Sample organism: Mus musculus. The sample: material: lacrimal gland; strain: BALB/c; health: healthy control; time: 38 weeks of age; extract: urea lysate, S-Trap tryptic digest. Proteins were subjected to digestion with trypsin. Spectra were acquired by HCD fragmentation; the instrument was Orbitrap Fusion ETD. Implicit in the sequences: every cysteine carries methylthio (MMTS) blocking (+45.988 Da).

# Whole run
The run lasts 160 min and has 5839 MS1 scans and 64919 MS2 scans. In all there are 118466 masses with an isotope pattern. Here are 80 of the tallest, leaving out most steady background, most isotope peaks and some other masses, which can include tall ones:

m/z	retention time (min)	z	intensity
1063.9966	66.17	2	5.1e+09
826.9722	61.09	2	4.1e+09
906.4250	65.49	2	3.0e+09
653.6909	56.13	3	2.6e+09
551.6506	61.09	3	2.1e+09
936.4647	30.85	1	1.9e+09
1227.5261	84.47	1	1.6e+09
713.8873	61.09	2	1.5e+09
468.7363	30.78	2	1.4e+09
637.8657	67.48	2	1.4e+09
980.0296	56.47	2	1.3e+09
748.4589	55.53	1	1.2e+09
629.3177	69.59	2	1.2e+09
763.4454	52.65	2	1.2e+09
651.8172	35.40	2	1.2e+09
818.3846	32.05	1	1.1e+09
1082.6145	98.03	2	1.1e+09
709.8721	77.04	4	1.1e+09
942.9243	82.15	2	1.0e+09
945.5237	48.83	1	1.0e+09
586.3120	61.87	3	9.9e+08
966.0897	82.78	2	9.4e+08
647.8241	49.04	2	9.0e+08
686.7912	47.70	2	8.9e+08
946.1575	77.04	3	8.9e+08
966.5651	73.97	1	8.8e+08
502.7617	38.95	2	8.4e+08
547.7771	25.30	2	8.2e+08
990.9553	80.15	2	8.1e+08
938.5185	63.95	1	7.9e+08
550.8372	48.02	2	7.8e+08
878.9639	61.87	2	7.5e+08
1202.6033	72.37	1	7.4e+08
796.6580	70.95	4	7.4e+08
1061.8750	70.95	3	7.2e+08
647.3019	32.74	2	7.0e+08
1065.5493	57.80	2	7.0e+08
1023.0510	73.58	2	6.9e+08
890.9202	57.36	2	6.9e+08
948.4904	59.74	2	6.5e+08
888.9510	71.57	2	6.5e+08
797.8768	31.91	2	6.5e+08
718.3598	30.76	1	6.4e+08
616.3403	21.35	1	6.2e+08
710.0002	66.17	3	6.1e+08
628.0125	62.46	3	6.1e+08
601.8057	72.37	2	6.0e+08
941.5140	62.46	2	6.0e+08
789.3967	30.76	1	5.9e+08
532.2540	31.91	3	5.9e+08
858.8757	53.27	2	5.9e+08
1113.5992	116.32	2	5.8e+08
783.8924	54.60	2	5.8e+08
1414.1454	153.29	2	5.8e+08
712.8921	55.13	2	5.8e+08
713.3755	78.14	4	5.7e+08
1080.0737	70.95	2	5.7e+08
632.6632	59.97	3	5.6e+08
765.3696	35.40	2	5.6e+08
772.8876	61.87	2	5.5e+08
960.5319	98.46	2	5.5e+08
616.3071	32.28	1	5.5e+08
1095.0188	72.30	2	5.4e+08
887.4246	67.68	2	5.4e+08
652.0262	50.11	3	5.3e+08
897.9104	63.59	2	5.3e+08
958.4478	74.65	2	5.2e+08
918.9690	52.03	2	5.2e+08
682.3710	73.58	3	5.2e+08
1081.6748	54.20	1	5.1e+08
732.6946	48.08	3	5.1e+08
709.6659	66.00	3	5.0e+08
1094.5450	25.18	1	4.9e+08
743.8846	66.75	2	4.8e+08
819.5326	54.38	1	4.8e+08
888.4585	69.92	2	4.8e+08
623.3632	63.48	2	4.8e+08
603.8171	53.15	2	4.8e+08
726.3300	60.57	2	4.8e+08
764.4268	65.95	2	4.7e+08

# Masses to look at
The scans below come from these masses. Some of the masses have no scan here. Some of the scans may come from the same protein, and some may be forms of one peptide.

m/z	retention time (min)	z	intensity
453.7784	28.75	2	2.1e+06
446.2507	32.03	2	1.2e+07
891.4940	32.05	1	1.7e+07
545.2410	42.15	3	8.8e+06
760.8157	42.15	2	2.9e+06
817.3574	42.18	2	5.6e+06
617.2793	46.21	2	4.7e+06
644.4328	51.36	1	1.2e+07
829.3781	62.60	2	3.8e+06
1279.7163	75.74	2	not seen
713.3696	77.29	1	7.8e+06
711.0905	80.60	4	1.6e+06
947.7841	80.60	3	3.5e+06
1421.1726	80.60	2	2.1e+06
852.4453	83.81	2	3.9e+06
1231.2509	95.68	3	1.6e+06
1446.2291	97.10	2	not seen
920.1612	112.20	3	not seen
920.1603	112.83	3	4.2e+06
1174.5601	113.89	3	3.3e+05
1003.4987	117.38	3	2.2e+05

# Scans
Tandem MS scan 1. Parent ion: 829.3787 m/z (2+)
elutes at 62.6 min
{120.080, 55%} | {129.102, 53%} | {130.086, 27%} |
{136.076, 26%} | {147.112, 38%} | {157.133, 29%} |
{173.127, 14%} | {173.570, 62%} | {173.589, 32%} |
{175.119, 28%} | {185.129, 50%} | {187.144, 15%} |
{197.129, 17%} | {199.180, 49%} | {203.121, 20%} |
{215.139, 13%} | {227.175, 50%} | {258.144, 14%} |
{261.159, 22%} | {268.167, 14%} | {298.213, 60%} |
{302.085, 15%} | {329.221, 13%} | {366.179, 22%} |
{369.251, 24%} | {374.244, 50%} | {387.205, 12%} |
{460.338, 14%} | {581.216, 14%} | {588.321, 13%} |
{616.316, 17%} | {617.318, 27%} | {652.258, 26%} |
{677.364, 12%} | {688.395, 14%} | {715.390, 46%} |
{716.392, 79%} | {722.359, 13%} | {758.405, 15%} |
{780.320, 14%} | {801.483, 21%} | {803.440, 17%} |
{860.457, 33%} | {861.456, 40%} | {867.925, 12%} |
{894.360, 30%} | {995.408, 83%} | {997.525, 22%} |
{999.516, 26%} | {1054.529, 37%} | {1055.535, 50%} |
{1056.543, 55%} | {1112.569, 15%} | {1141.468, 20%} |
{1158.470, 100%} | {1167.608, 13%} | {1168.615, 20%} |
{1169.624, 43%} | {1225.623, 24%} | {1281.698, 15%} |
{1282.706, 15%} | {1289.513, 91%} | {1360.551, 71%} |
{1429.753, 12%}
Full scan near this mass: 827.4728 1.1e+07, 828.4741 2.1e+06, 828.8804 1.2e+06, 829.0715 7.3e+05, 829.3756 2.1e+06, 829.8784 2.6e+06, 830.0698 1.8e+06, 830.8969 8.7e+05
Peaks accounted for:
| m/z | ion |
|---|---|
| 175.12 | y1 |
| 581.22 | y4 |
| 652.26 | y5 |
| 780.32 | y6 |
| 894.36 | y7 |
| 995.41 | y8 |
| 1158.47 | y9 |
| 1289.51 | y10 |
| 1360.55 | y11 |
| 185.13 | b2 |
| 298.21 | b3 |
| 369.25 | b4 |
| 157.13 | a2 |
| 136.08 | Imm-Y |
Possible peptides:
1. ALLAMYTNQAEQCR: 99%

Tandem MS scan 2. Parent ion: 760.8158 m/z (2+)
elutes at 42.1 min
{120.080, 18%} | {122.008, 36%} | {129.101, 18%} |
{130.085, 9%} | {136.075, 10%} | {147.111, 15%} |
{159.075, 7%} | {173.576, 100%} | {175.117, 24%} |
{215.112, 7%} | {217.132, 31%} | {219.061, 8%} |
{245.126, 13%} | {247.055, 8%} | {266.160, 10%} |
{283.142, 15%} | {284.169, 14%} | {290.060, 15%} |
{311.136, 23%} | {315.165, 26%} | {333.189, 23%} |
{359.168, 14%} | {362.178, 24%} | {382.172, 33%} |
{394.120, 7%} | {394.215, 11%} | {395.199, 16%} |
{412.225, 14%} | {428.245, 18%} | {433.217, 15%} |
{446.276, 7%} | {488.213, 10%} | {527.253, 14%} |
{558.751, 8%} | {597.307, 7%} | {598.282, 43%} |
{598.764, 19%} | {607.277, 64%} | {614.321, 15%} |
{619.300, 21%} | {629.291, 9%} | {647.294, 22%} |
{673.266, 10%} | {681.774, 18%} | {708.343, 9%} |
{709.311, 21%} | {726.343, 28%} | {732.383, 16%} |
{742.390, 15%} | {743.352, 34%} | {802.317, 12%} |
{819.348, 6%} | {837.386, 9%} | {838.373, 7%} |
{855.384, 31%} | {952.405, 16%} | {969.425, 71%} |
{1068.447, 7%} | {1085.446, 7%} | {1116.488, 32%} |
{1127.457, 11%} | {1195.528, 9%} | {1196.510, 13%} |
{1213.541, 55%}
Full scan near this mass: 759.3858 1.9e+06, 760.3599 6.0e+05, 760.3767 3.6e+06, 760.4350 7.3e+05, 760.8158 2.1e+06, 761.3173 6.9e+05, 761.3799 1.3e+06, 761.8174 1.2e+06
Peaks accounted for:
| m/z | ion |
|---|---|
| 147.11 | y1 |
| 284.17 | y2 |
| 412.23 | y3 |
| 527.25 | y4 |
| 598.28 | y5 |
| 726.34 | y6 |
| 855.38 | y7 |
| 969.43 | y8 |
| 1116.49 | y9 |
| 558.75 | y9++ |
| 1213.54 | y10 |
| 607.28 | y10++ |
| 681.77 | y11++ |
| 159.08 | b2 |
| 129.10 | y1-H2O |
| 130.09 | y1-NH3 |
| 266.16 | y2-H2O |
| 394.22 | y3-H2O |
| 395.20 | y3-NH3 |
| 708.34 | y6-H2O |
| 709.31 | y6-NH3 |
| 837.39 | y7-H2O |
| 952.41 | y8-NH3 |
| 1195.53 | y10-H2O |
| 1196.51 | y10-NH3 |
| 598.76 | y10-NH3++ |
| 673.27 | y11-NH3++ |
| 290.06 | b3-H2O |
| 217.13 | int PF-CO |
| 219.06 | int CP-CO |
| 245.13 | int PF |
| 247.06 | int CP |
| 359.17 | int PFN |
| 394.12 | int CPF |
| 120.08 | Imm-F |
Possible peptides:
1. ASCPFNEQADQHK: 99%

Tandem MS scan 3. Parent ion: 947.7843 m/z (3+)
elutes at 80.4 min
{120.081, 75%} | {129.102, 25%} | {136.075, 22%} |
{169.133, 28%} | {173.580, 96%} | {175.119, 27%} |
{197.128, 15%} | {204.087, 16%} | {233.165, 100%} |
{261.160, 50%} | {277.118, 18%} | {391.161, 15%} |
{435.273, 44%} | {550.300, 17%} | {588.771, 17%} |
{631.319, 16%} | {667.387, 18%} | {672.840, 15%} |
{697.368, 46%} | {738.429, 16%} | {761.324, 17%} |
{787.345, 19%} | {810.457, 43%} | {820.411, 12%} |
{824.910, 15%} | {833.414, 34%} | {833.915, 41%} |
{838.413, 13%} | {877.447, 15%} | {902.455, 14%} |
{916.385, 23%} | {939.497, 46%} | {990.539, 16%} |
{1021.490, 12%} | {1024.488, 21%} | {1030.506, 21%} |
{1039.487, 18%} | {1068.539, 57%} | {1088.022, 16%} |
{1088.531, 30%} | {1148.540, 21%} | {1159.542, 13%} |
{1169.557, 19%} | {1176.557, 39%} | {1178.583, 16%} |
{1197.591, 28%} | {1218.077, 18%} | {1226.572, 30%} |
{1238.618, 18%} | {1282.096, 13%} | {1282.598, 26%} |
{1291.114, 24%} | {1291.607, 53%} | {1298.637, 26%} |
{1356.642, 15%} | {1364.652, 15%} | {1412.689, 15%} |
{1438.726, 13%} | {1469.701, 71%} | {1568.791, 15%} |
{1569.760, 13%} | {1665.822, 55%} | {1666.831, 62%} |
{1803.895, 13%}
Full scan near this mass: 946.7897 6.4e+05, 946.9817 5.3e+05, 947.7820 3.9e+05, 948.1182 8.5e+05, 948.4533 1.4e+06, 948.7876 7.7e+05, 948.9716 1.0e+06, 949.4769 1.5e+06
Peaks accounted for:
| m/z | ion |
|---|---|
| 175.12 | y1 |
| 435.27 | y3 |
| 550.30 | y4 |
| 697.37 | y5 |
| 810.46 | y6 |
| 939.50 | y7 |
| 1068.54 | y8 |
| 1197.59 | y9 |
| 1298.64 | y10 |
| 1412.69 | y11 |
| 1469.70 | y12 |
| 1665.82 | y14 |
| 833.41 | y14++ |
| 1030.51 | y17++ |
| 1088.02 | y18++ |
| 1169.56 | y19++ |
| 1226.57 | y20++ |
| 1291.11 | y21++ |
| 1364.65 | y22++ |
| 261.16 | b2 |
| 1039.49 | b8 |
| 588.77 | b9++ |
| 824.91 | y14-NH3++ |
| 1021.49 | y17-H2O++ |
| 1218.08 | y20-NH3++ |
| 1282.10 | y21-H2O++ |
| 1282.60 | y21-NH3++ |
| 233.17 | a2 |
| 169.13 | int PV-CO |
| 197.13 | int PV |
| 277.12 | int FE |
| 391.16 | int FEN |
| 120.08 | Imm-F |
| 136.08 | Imm-Y |
| 833.92 | y14++ iso1 |
| 1088.53 | y18++ iso1 |
| 1291.61 | y21++ iso1 |
| 1666.83 | y14 iso1 |
Possible peptides:
1. IFENYDKEHPVGNTEEEIFDIFR: 99%

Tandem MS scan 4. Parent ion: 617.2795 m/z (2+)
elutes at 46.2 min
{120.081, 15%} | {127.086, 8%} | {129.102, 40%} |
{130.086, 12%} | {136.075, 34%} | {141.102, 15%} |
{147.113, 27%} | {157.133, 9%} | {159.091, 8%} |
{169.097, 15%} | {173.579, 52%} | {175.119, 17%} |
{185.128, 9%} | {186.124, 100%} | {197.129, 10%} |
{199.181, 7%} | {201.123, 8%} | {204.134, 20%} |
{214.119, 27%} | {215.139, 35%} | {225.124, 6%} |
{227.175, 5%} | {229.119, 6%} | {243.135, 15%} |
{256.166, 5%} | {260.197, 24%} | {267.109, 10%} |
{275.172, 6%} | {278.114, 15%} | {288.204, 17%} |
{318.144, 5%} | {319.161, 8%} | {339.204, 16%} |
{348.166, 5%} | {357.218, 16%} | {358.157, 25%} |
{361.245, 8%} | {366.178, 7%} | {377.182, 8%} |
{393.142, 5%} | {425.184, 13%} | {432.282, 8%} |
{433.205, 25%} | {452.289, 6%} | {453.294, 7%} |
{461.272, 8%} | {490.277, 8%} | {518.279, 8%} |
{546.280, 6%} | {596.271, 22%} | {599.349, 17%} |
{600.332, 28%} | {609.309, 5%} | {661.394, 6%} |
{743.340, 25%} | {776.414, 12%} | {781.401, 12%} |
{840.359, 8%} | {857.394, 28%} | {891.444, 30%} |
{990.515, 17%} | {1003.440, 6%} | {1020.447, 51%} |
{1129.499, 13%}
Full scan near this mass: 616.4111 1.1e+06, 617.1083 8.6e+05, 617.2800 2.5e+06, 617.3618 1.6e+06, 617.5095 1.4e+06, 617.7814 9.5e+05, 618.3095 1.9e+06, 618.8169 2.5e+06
Peaks accounted for:
| m/z | ion |
|---|---|
| 147.11 | y1 |
| 204.13 | y2 |
| 319.16 | y3 |
| 433.21 | y4 |
| 596.27 | y5 |
| 743.34 | y6 |
| 857.39 | y7 |
| 1020.45 | y8 |
| 214.12 | b2 |
| 377.18 | b3 |
| 129.10 | y1-H2O |
| 130.09 | y1-NH3 |
| 840.36 | y7-NH3 |
| 186.12 | a2 |
| 393.14 | int YNN(+0.98) |
| 425.18 | int YNF |
| 120.08 | Imm-F |
| 136.08 | Imm-Y |
Possible peptides:
1. NVYNFYNN(+0.98)GK: 99%

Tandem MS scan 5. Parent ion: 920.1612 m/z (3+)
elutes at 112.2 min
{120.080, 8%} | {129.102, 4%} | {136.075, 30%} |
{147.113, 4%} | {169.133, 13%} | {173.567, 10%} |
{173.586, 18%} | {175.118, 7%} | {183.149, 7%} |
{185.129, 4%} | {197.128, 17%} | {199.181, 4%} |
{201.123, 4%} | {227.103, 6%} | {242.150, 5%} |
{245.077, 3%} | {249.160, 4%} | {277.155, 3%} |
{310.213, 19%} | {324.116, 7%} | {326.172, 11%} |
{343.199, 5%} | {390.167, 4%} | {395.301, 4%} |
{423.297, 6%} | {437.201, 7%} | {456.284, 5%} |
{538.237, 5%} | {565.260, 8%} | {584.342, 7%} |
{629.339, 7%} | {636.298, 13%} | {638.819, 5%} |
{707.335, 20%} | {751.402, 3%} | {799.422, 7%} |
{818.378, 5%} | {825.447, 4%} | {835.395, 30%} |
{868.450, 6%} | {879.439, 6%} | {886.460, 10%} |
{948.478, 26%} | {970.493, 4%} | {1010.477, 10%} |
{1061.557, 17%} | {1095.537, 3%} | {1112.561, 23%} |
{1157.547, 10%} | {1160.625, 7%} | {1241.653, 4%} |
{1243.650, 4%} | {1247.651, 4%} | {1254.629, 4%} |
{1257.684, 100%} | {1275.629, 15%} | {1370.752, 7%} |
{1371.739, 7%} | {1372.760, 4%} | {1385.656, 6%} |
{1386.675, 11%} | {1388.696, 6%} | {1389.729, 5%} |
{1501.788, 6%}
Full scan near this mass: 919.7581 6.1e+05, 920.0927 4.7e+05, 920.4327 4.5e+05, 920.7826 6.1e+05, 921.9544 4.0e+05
Peaks accounted for:
| m/z | ion |
|---|---|
| 175.12 | y1 |
| 324.12 | y2 |
| 437.20 | y3 |
| 565.26 | y4 |
| 636.30 | y5 |
| 707.34 | y6 |
| 835.40 | y7 |
| 948.48 | y8 |
| 1061.56 | y9 |
| 1160.63 | y10 |
| 1257.68 | y11 |
| 629.34 | y11++ |
| 1370.75 | y12 |
| 185.13 | b2 |
| 343.20 | b4 |
| 456.28 | b5 |
| 584.34 | b6 |
| 799.42 | b8 |
| 886.46 | b9 |
| 1112.56 | b11 |
| 1275.63 | b12 |
| 1388.70 | b13 |
| 1501.79 | b14 |
| 818.38 | y7-NH3 |
| 1243.65 | y22-NH3++ |
| 868.45 | b9-H2O |
| 1095.54 | b11-NH3 |
| 169.13 | int PV-CO |
| 197.13 | int PV |
| 201.12 | int SL |
| 227.10 | int PE |
| 242.15 | int LQ |
| 249.16 | int YL-CO |
| 277.16 | int YL |
| 310.21 | int LPV |
| 390.17 | int PEY |
| 423.30 | int LLPV |
| 136.08 | Imm-Y |
Possible peptides:
1. IAASLQSQSPEYLLPVLIQAAQLCR: 99%

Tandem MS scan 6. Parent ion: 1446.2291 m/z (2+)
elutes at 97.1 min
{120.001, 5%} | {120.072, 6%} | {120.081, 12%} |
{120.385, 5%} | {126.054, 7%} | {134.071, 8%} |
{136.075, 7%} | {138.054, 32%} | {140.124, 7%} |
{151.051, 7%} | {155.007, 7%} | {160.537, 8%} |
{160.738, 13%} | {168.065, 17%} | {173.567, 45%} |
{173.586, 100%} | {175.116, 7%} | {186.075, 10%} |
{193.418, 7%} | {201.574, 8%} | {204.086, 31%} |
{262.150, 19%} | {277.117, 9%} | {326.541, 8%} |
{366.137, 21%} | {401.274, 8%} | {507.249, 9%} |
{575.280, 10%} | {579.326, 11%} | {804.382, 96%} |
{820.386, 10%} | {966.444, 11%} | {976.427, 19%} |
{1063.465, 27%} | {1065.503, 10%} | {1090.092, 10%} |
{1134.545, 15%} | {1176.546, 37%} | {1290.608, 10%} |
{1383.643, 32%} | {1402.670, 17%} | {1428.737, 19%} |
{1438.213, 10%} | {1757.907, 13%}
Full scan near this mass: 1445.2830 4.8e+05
Peaks accounted for:
| m/z | ion |
|---|---|
| 175.12 | y1 |
| 262.15 | y2 |
| 804.38 | y8 |
| 976.43 | y10 |
| 1063.47 | y11 |
| 1176.55 | y12 |
| 1757.91 | y17 |
| 277.12 | b2 |
| 575.28 | b5 |
| 1134.55 | b10 |
| 120.08 | Imm-F |
| 136.08 | Imm-Y |
Possible peptides:
1. FEINAYDPAIVQQLILSGDPSSGVDSR: 90%

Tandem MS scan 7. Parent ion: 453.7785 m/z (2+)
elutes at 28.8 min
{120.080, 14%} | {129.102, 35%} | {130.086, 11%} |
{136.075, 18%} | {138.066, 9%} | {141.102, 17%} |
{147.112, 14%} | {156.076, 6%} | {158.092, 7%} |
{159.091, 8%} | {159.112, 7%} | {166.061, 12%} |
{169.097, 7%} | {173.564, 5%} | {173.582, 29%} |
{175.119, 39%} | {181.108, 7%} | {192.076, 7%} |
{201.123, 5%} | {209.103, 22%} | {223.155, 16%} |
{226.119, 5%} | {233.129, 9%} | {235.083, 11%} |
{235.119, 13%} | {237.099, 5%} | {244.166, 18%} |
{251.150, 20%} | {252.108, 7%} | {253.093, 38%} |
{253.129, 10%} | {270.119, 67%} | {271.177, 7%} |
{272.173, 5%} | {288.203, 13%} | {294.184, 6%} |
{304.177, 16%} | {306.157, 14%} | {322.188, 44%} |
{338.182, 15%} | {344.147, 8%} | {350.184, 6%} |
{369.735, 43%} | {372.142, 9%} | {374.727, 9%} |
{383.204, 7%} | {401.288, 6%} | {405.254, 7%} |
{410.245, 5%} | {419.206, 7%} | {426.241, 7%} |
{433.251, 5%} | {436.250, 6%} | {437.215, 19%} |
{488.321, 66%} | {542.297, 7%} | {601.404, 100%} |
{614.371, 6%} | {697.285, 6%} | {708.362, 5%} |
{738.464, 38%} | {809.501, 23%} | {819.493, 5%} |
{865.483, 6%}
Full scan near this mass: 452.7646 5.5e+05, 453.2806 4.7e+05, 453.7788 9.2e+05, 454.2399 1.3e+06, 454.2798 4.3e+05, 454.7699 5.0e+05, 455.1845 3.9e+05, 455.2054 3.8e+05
Peaks accounted for:
| m/z | ion |
|---|---|
| 175.12 | y1 |
| 288.20 | y2 |
| 401.29 | y3 |
| 488.32 | y4 |
| 601.40 | y5 |
| 738.46 | y6 |
| 369.74 | y6++ |
| 809.50 | y7 |
| 405.25 | y7++ |
| 169.10 | b2 |
| 306.16 | b3 |
| 158.09 | y1-NH3 |
| 271.18 | y2-NH3 |
| 141.10 | a2 |
| 322.19 | int AHL |
| 338.18 | int HLS |
Possible peptides:
1. PAHLSLIR: 99%

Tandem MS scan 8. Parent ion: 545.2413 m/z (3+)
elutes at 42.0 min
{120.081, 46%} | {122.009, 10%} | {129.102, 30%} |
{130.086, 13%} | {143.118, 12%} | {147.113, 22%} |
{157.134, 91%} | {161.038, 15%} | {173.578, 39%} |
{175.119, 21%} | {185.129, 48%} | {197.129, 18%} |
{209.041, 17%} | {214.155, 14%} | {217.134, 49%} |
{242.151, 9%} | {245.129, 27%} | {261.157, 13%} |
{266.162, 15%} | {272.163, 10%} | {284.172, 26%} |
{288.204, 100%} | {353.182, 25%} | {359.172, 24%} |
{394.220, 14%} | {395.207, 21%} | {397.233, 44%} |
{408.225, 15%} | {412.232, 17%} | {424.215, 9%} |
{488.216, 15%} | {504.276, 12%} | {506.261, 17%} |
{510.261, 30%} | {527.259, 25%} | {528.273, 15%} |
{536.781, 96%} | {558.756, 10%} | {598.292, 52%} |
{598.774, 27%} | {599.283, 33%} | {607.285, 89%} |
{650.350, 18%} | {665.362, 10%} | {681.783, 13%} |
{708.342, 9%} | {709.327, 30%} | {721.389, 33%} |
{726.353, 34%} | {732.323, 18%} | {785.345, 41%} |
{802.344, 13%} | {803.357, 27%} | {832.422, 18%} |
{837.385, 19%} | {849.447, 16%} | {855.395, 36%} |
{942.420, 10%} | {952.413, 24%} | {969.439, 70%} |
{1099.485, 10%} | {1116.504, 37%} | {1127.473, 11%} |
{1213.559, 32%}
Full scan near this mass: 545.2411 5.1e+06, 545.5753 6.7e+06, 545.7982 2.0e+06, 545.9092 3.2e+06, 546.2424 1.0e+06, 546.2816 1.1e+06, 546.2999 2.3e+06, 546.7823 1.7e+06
Relative to scan 2, the neutral mass is about 113.09 Da heavier. The two peak together, so the shorter may have broken off the longer in the ion source. Recurring here: scan 2's y6, y7, y8, y9, y9++, y10, y10++ and y11++. Shifted by that mass: that scan's b2 to 272.16 (b3 here).
Peaks accounted for:
| m/z | ion |
|---|---|
| 147.11 | y1 |
| 284.17 | y2 |
| 412.23 | y3 |
| 527.26 | y4 |
| 598.29 | y5 |
| 726.35 | y6 |
| 855.40 | y7 |
| 969.44 | y8 |
| 1116.50 | y9 |
| 558.76 | y9++ |
| 1213.56 | y10 |
| 607.29 | y10++ |
| 681.78 | y11++ |
| 185.13 | b2 |
| 272.16 | b3 |
| 129.10 | y1-H2O |
| 130.09 | y1-NH3 |
| 266.16 | y2-H2O |
| 394.22 | y3-H2O |
| 395.21 | y3-NH3 |
| 708.34 | y6-H2O |
| 709.33 | y6-NH3 |
| 837.39 | y7-H2O |
| 952.41 | y8-NH3 |
| 1099.49 | y9-NH3 |
| 598.77 | y10-NH3++ |
| 157.13 | a2 |
| 217.13 | int PF-CO |
| 245.13 | int PF |
| 359.17 | int PFN |
| 488.22 | int PFNE |
| 120.08 | Imm-F |
Possible peptides:
1. LASCPFNEQADQHK: 99%
Likely also present: QLQAIEFNK/2 at m/z 545.80, with b2 242.15, y2 261.16, y3 408.23, y5 650.35, y6 721.39, y7 849.45

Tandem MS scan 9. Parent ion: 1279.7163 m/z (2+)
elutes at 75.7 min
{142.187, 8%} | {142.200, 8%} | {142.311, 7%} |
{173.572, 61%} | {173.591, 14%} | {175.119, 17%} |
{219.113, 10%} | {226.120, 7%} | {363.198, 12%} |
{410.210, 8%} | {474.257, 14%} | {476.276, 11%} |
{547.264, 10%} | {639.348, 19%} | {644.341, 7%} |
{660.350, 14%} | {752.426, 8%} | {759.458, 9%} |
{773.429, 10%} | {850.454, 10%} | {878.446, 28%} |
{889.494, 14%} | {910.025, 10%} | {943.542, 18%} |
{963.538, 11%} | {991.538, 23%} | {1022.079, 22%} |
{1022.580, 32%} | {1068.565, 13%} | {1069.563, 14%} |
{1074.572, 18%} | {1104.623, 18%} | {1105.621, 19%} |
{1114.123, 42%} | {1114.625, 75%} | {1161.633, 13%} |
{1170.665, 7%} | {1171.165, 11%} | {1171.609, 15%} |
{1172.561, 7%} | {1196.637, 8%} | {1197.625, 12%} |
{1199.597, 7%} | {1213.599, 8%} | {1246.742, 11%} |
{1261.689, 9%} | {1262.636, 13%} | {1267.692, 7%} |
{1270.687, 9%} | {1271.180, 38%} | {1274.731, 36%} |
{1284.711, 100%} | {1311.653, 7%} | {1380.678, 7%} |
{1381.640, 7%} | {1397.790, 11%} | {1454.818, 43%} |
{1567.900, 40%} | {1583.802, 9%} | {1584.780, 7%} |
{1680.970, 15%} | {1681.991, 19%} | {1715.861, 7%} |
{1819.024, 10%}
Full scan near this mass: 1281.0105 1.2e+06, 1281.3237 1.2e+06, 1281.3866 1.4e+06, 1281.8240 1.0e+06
Peaks accounted for:
| m/z | ion |
|---|---|
| 175.12 | y1 |
| 363.20 | y3 |
| 476.28 | y4 |
| 639.35 | y5 |
| 752.43 | y6 |
| 889.49 | y7 |
| 1074.57 | y9 |
| 1284.71 | y11 |
| 1397.79 | y12 |
| 1454.82 | y13 |
| 1567.90 | y14 |
| 1680.97 | y15 |
| 1022.08 | y18++ |
| 1114.12 | y20++ |
| 1170.67 | y21++ |
| 219.11 | b2 |
| 878.45 | b8 |
| 991.54 | b9 |
| 1104.62 | b10 |
| 1161.63 | b11 |
| 1274.73 | b12 |
| 1267.69 | y11-NH3 |
| 1105.62 | y20-NH3++ |
| 850.45 | a8 |
| 963.54 | a9 |
| 226.12 | int PQ |
| 547.26 | int PSPQH |
| 660.35 | int PSPQHI |
| 1022.58 | y18++ iso1 |
| 1114.63 | y20++ iso1 |
| 1171.17 | y21++ iso1 |
Possible peptides:
1. FALPSPQHILGLPIGQHIYLSTR: 99%

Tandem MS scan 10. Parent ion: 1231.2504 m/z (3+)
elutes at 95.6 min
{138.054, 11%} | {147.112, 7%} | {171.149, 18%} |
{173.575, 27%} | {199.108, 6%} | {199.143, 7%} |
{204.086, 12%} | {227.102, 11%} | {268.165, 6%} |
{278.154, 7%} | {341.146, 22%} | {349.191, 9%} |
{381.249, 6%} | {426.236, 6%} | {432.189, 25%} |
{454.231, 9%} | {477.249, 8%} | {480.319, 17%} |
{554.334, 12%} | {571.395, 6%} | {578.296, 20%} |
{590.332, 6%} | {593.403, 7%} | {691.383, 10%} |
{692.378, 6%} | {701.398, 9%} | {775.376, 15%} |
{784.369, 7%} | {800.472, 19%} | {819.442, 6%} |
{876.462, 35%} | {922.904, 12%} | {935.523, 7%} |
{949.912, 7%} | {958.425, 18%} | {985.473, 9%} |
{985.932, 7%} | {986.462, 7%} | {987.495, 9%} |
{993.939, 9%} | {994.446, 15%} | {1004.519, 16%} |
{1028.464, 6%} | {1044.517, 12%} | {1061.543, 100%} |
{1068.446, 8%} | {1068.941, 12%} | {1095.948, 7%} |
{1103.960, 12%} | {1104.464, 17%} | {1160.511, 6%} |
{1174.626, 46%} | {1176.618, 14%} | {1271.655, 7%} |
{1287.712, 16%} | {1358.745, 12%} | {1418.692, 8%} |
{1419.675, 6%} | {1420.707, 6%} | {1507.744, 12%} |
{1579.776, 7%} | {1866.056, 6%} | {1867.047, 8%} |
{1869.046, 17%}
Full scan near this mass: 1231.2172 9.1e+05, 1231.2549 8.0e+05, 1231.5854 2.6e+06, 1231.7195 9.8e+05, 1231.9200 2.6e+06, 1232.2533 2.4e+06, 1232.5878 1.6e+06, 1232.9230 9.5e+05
Peaks accounted for:
| m/z | ion |
|---|---|
| 147.11 | y1 |
| 278.15 | y2 |
| 349.19 | y3 |
| 477.25 | y4 |
| 578.30 | y5 |
| 691.38 | y6 |
| 819.44 | y7 |
| 876.46 | y8 |
| 1004.52 | y9 |
| 1061.54 | y10 |
| 1174.63 | y11 |
| 1287.71 | y12 |
| 1358.75 | y13 |
| 1507.74 | y14 |
| 199.14 | b2 |
| 987.50 | y9-NH3 |
| 1044.52 | y10-NH3 |
| 171.15 | a2 |
| 199.11 | int PE-CO |
| 227.10 | int PE |
| 341.15 | int PEN |
| 432.19 | int TQAM |
| 454.23 | int PENL |
Possible peptides:
1. VVPENLGLQEGTHELCYNAACALIGQGQLTQAMK: 90%

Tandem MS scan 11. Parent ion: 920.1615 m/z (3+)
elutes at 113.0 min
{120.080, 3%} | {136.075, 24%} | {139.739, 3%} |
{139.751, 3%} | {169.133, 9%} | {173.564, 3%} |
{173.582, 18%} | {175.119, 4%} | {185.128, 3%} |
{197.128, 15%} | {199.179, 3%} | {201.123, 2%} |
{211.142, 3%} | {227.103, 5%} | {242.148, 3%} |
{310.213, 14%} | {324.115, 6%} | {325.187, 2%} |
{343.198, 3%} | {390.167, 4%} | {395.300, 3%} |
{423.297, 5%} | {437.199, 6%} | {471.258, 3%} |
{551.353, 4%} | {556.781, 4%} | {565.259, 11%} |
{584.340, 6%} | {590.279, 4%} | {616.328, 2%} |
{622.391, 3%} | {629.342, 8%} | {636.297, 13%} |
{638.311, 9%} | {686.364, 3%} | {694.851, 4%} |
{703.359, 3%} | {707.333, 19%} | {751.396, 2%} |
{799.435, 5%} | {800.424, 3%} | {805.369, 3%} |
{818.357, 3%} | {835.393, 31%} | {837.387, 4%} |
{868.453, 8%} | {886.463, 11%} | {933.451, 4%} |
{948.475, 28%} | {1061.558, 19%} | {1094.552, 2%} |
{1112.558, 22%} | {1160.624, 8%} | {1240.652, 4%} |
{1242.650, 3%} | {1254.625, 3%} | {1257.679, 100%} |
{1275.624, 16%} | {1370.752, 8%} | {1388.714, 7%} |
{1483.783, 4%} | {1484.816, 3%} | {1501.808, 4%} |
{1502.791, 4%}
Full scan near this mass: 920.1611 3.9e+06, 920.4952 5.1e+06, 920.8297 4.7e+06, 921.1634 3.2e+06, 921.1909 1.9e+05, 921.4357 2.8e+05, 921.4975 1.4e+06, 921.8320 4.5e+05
Same precursor as scan 5. Shared peaks include that scan's y6, y7, y8, y9, y10, y11, y11++ and y12.
Peaks accounted for:
| m/z | ion |
|---|---|
| 175.12 | y1 |
| 324.12 | y2 |
| 437.20 | y3 |
| 565.26 | y4 |
| 636.30 | y5 |
| 707.33 | y6 |
| 835.39 | y7 |
| 948.48 | y8 |
| 1061.56 | y9 |
| 1160.62 | y10 |
| 1257.68 | y11 |
| 629.34 | y11++ |
| 1370.75 | y12 |
| 185.13 | b2 |
| 343.20 | b4 |
| 584.34 | b6 |
| 799.44 | b8 |
| 886.46 | b9 |
| 1112.56 | b11 |
| 1275.62 | b12 |
| 1388.71 | b13 |
| 818.36 | y7-NH3 |
| 1240.65 | y11-NH3 |
| 325.19 | b4-H2O |
| 868.45 | b9-H2O |
| 1094.55 | b11-H2O |
| 1483.78 | b14-H2O |
| 169.13 | int PV-CO |
| 197.13 | int PV |
| 201.12 | int SL |
| 211.14 | int LP |
| 227.10 | int PE |
| 242.15 | int LQ |
| 310.21 | int LPV |
| 390.17 | int PEY |
| 423.30 | int LLPV |
| 551.35 | int PVLIQ |
| 622.39 | int PVLIQA |
| 136.08 | Imm-Y |
Possible peptides:
1. IAASLQSQSPEYLLPVLIQAAQLCR: 99%

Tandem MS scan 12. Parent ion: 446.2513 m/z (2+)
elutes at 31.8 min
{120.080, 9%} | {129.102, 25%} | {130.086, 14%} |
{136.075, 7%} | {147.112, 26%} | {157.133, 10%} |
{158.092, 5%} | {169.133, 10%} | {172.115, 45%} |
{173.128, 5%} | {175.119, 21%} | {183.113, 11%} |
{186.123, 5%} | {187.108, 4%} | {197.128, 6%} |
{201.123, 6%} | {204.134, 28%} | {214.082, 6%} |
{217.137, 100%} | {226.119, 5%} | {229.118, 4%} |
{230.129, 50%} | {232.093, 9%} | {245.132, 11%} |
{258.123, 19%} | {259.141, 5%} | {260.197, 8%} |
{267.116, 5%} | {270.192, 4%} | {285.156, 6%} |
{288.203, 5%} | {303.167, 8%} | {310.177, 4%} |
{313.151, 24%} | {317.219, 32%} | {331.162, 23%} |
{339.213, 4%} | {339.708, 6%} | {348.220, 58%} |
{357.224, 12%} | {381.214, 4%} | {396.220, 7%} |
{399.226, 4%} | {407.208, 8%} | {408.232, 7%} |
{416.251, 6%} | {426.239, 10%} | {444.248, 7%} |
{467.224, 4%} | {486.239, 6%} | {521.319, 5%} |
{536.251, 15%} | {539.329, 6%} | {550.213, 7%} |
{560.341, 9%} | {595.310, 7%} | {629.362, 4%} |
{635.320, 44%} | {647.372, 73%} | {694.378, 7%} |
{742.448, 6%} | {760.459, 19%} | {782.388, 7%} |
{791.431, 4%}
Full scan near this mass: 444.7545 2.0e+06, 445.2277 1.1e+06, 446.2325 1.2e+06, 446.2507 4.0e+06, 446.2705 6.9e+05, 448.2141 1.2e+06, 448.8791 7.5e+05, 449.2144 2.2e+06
Peaks accounted for:
| m/z | ion |
|---|---|
| 147.11 | y1 |
| 204.13 | y2 |
| 317.22 | y3 |
| 560.34 | y6 |
| 647.37 | y7 |
| 760.46 | y8 |
| 245.13 | b2 |
| 129.10 | y1-H2O |
| 130.09 | y1-NH3 |
| 186.12 | y2-H2O |
| 187.11 | y2-NH3 |
| 629.36 | y7-H2O |
| 742.45 | y8-H2O |
| 217.14 | a2 |
| 214.08 | int SGS-H2O |
| 232.09 | int SGS |
| 331.16 | int SGSV |
Possible peptides:
1. MLSGSVIGK: 99%

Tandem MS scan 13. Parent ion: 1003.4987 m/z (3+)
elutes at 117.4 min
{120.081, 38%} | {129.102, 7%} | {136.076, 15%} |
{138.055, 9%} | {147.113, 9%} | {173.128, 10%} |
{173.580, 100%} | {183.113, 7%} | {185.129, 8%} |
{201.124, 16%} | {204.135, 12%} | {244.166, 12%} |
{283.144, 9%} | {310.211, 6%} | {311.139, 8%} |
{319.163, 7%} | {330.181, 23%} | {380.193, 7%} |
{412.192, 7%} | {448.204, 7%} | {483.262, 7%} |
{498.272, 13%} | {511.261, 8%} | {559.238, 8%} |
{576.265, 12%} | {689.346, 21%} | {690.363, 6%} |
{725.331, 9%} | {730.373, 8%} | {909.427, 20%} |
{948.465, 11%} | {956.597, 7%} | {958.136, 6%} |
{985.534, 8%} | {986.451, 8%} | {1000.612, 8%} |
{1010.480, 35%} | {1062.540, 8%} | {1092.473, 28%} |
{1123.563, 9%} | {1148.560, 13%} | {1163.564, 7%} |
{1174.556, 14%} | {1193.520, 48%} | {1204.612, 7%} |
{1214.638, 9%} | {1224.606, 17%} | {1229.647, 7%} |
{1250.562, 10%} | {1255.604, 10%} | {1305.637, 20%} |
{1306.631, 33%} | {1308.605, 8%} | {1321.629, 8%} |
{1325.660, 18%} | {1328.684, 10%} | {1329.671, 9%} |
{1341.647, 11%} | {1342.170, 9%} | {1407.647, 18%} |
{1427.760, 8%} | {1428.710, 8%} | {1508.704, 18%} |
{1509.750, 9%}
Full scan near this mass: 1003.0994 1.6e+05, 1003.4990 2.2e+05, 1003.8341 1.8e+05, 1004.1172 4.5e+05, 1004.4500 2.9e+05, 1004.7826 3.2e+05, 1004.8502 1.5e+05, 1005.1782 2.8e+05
Peaks accounted for: no assignments
Possible peptides: unassigned

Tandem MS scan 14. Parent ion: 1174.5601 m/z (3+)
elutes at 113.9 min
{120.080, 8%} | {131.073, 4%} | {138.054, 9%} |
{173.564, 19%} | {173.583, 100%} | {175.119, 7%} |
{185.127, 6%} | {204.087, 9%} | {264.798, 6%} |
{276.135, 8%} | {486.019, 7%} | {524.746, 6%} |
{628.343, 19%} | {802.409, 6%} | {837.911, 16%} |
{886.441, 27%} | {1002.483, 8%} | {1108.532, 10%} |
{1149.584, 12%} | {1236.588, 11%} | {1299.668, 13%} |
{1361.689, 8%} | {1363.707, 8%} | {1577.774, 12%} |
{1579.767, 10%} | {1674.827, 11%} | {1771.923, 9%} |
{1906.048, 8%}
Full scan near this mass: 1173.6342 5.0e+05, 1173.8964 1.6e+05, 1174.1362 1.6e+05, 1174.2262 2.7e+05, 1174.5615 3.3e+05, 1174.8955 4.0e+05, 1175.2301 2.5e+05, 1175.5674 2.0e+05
Peaks accounted for:
| m/z | ion |
|---|---|
| 175.12 | y1 |
| 628.34 | y5 |
| 1108.53 | y9 |
| 1236.59 | y10 |
| 1577.77 | y13 |
| 1674.83 | y14 |
| 837.91 | y14++ |
| 886.44 | y15++ |
| 1299.67 | b12 |
| 120.08 | Imm-F |
Possible peptides:
1. DHLPTPGEEPLILMCGPPPMIQFACLPNLER picked at isotope +1: 90%

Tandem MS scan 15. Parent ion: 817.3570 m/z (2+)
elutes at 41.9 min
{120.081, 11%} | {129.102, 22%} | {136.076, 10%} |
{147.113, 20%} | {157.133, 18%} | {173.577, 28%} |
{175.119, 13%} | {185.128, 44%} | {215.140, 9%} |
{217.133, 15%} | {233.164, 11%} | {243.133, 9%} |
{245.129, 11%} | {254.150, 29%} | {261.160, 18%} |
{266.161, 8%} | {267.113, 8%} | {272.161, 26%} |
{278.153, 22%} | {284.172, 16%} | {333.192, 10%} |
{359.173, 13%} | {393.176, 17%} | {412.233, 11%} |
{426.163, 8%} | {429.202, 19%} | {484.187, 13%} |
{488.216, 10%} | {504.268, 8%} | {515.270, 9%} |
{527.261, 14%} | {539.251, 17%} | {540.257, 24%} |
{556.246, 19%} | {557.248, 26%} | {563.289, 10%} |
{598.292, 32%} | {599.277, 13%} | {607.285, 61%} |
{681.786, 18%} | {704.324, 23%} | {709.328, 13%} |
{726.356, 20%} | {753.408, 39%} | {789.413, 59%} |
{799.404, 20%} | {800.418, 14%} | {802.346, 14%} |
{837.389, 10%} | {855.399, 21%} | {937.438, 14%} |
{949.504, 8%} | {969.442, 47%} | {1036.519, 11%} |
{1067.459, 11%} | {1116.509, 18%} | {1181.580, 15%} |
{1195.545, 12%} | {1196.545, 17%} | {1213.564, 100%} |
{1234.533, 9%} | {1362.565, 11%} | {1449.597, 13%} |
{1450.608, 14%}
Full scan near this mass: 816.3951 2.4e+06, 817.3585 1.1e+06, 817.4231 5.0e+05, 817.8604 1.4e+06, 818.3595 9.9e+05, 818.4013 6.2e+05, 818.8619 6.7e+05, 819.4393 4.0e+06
The same neutral mass as scan 8, at another charge and at about the same time. The peaks in common include that scan's y5, y6, y7, y8, y9, y10, y10++ and y11++.
Peaks accounted for:
| m/z | ion |
|---|---|
| 147.11 | y1 |
| 284.17 | y2 |
| 412.23 | y3 |
| 527.26 | y4 |
| 598.29 | y5 |
| 726.36 | y6 |
| 855.40 | y7 |
| 969.44 | y8 |
| 1116.51 | y9 |
| 1213.56 | y10 |
| 607.29 | y10++ |
| 1362.57 | y11 |
| 681.79 | y11++ |
| 1449.60 | y12 |
| 185.13 | b2 |
| 272.16 | b3 |
| 129.10 | y1-H2O |
| 266.16 | y2-H2O |
| 709.33 | y6-NH3 |
| 837.39 | y7-H2O |
| 1195.55 | y10-H2O |
| 1196.55 | y10-NH3 |
| 254.15 | b3-H2O |
| 157.13 | a2 |
| 217.13 | int PF-CO |
| 245.13 | int PF |
| 359.17 | int PFN |
| 488.22 | int PFNE |
| 120.08 | Imm-F |
| 1450.61 | y12 iso1 |
Possible peptides:
1. LASCPFNEQADQHK: 99%

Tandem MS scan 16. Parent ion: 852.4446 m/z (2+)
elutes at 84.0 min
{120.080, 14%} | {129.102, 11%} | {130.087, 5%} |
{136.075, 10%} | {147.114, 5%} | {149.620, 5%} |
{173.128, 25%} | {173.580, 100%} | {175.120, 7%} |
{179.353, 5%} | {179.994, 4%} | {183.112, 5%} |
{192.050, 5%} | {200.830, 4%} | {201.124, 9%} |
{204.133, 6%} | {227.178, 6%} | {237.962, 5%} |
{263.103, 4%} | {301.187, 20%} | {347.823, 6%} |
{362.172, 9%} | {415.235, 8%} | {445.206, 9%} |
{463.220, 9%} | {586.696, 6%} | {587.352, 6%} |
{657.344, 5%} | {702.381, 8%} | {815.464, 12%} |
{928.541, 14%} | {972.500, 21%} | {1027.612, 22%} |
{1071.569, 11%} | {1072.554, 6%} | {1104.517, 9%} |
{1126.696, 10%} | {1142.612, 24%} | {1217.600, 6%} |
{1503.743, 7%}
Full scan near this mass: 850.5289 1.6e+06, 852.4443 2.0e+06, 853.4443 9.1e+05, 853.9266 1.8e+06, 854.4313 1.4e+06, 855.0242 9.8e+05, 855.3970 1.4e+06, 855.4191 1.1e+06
Peaks accounted for:
| m/z | ion |
|---|---|
| 147.11 | y1 |
| 204.13 | y2 |
| 301.19 | y3 |
| 415.24 | y4 |
| 972.50 | y9 |
| 1071.57 | y10 |
| 1142.61 | y11 |
| 1503.74 | y14 |
| 201.12 | b2 |
| 463.22 | b4 |
| 129.10 | y1-H2O |
| 130.09 | y1-NH3 |
| 183.11 | b2-H2O |
| 445.21 | b4-H2O |
| 173.13 | a2 |
| 362.17 | int VFD |
| 120.08 | Imm-F |
Possible peptides:
1. TVFDVAVDELSLNPGK: 99%

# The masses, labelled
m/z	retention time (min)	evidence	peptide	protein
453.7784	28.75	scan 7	PAHLSLIR	Srp72
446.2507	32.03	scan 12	MLSGSVIGK	Esp15
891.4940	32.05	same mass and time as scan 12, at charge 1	MLSGSVIGK	Esp15
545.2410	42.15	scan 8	LASCPFNEQADQHK	Cystatin ap5 (Q6IE35)
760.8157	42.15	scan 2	ASCPFNEQADQHK	Cystatin ap5 (Q6IE35)
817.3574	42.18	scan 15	LASCPFNEQADQHK	Cystatin ap5 (Q6IE35)
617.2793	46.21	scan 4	NVYNFYNN(+0.98)GK	Cystatin ap5 (Q6IE35)
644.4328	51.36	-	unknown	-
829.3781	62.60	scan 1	ALLAMYTNQAEQCR	Srp72
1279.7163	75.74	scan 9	FALPSPQHILGLPIGQHIYLSTR	Cyb5r3
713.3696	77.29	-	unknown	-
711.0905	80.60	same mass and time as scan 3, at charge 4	IFENYDKEHPVGNTEEEIFDIFR	Cystatin ap5 (Q6IE35)
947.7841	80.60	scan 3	IFENYDKEHPVGNTEEEIFDIFR	Cystatin ap5 (Q6IE35)
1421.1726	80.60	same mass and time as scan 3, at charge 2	IFENYDKEHPVGNTEEEIFDIFR	Cystatin ap5 (Q6IE35)
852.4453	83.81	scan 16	TVFDVAVDELSLNPGK	Hk2
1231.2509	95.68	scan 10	VVPENLGLQEGTHELCYNAACALIGQGQLTQAMK	Srp72
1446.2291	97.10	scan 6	FEINAYDPAIVQQLILSGDPSSGVDSR	Birc6
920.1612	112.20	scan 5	IAASLQSQSPEYLLPVLIQAAQLCR	Srp72
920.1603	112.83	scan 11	IAASLQSQSPEYLLPVLIQAAQLCR	Srp72
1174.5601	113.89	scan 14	DHLPTPGEEPLILMCGPPPMIQFACLPNLER picked at isotope +1	Cyb5r3
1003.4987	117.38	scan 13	unknown	-

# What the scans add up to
- Scans 1, 5, 7, 10 and 11: 4 peptides of Signal recognition particle subunit SRP72 (Srp72, F8VQC1). These scans cover residues 164-197, 311-324, 326-350 and 444-451 of its 671 residues.
- Scans 2, 3, 4, 8 and 15: 4 peptides of Cystatin ap5 (Gm1330, Q6IE35). These scans cover residues 32-64 and 131-144 of its 184 residues.
- Scans 9 and 14: 2 peptides of NADH-cytochrome b5 reductase 3 (Cyb5r3, Q9DCN2). These scans cover residues 62-84 and 260-290 of its 301 residues.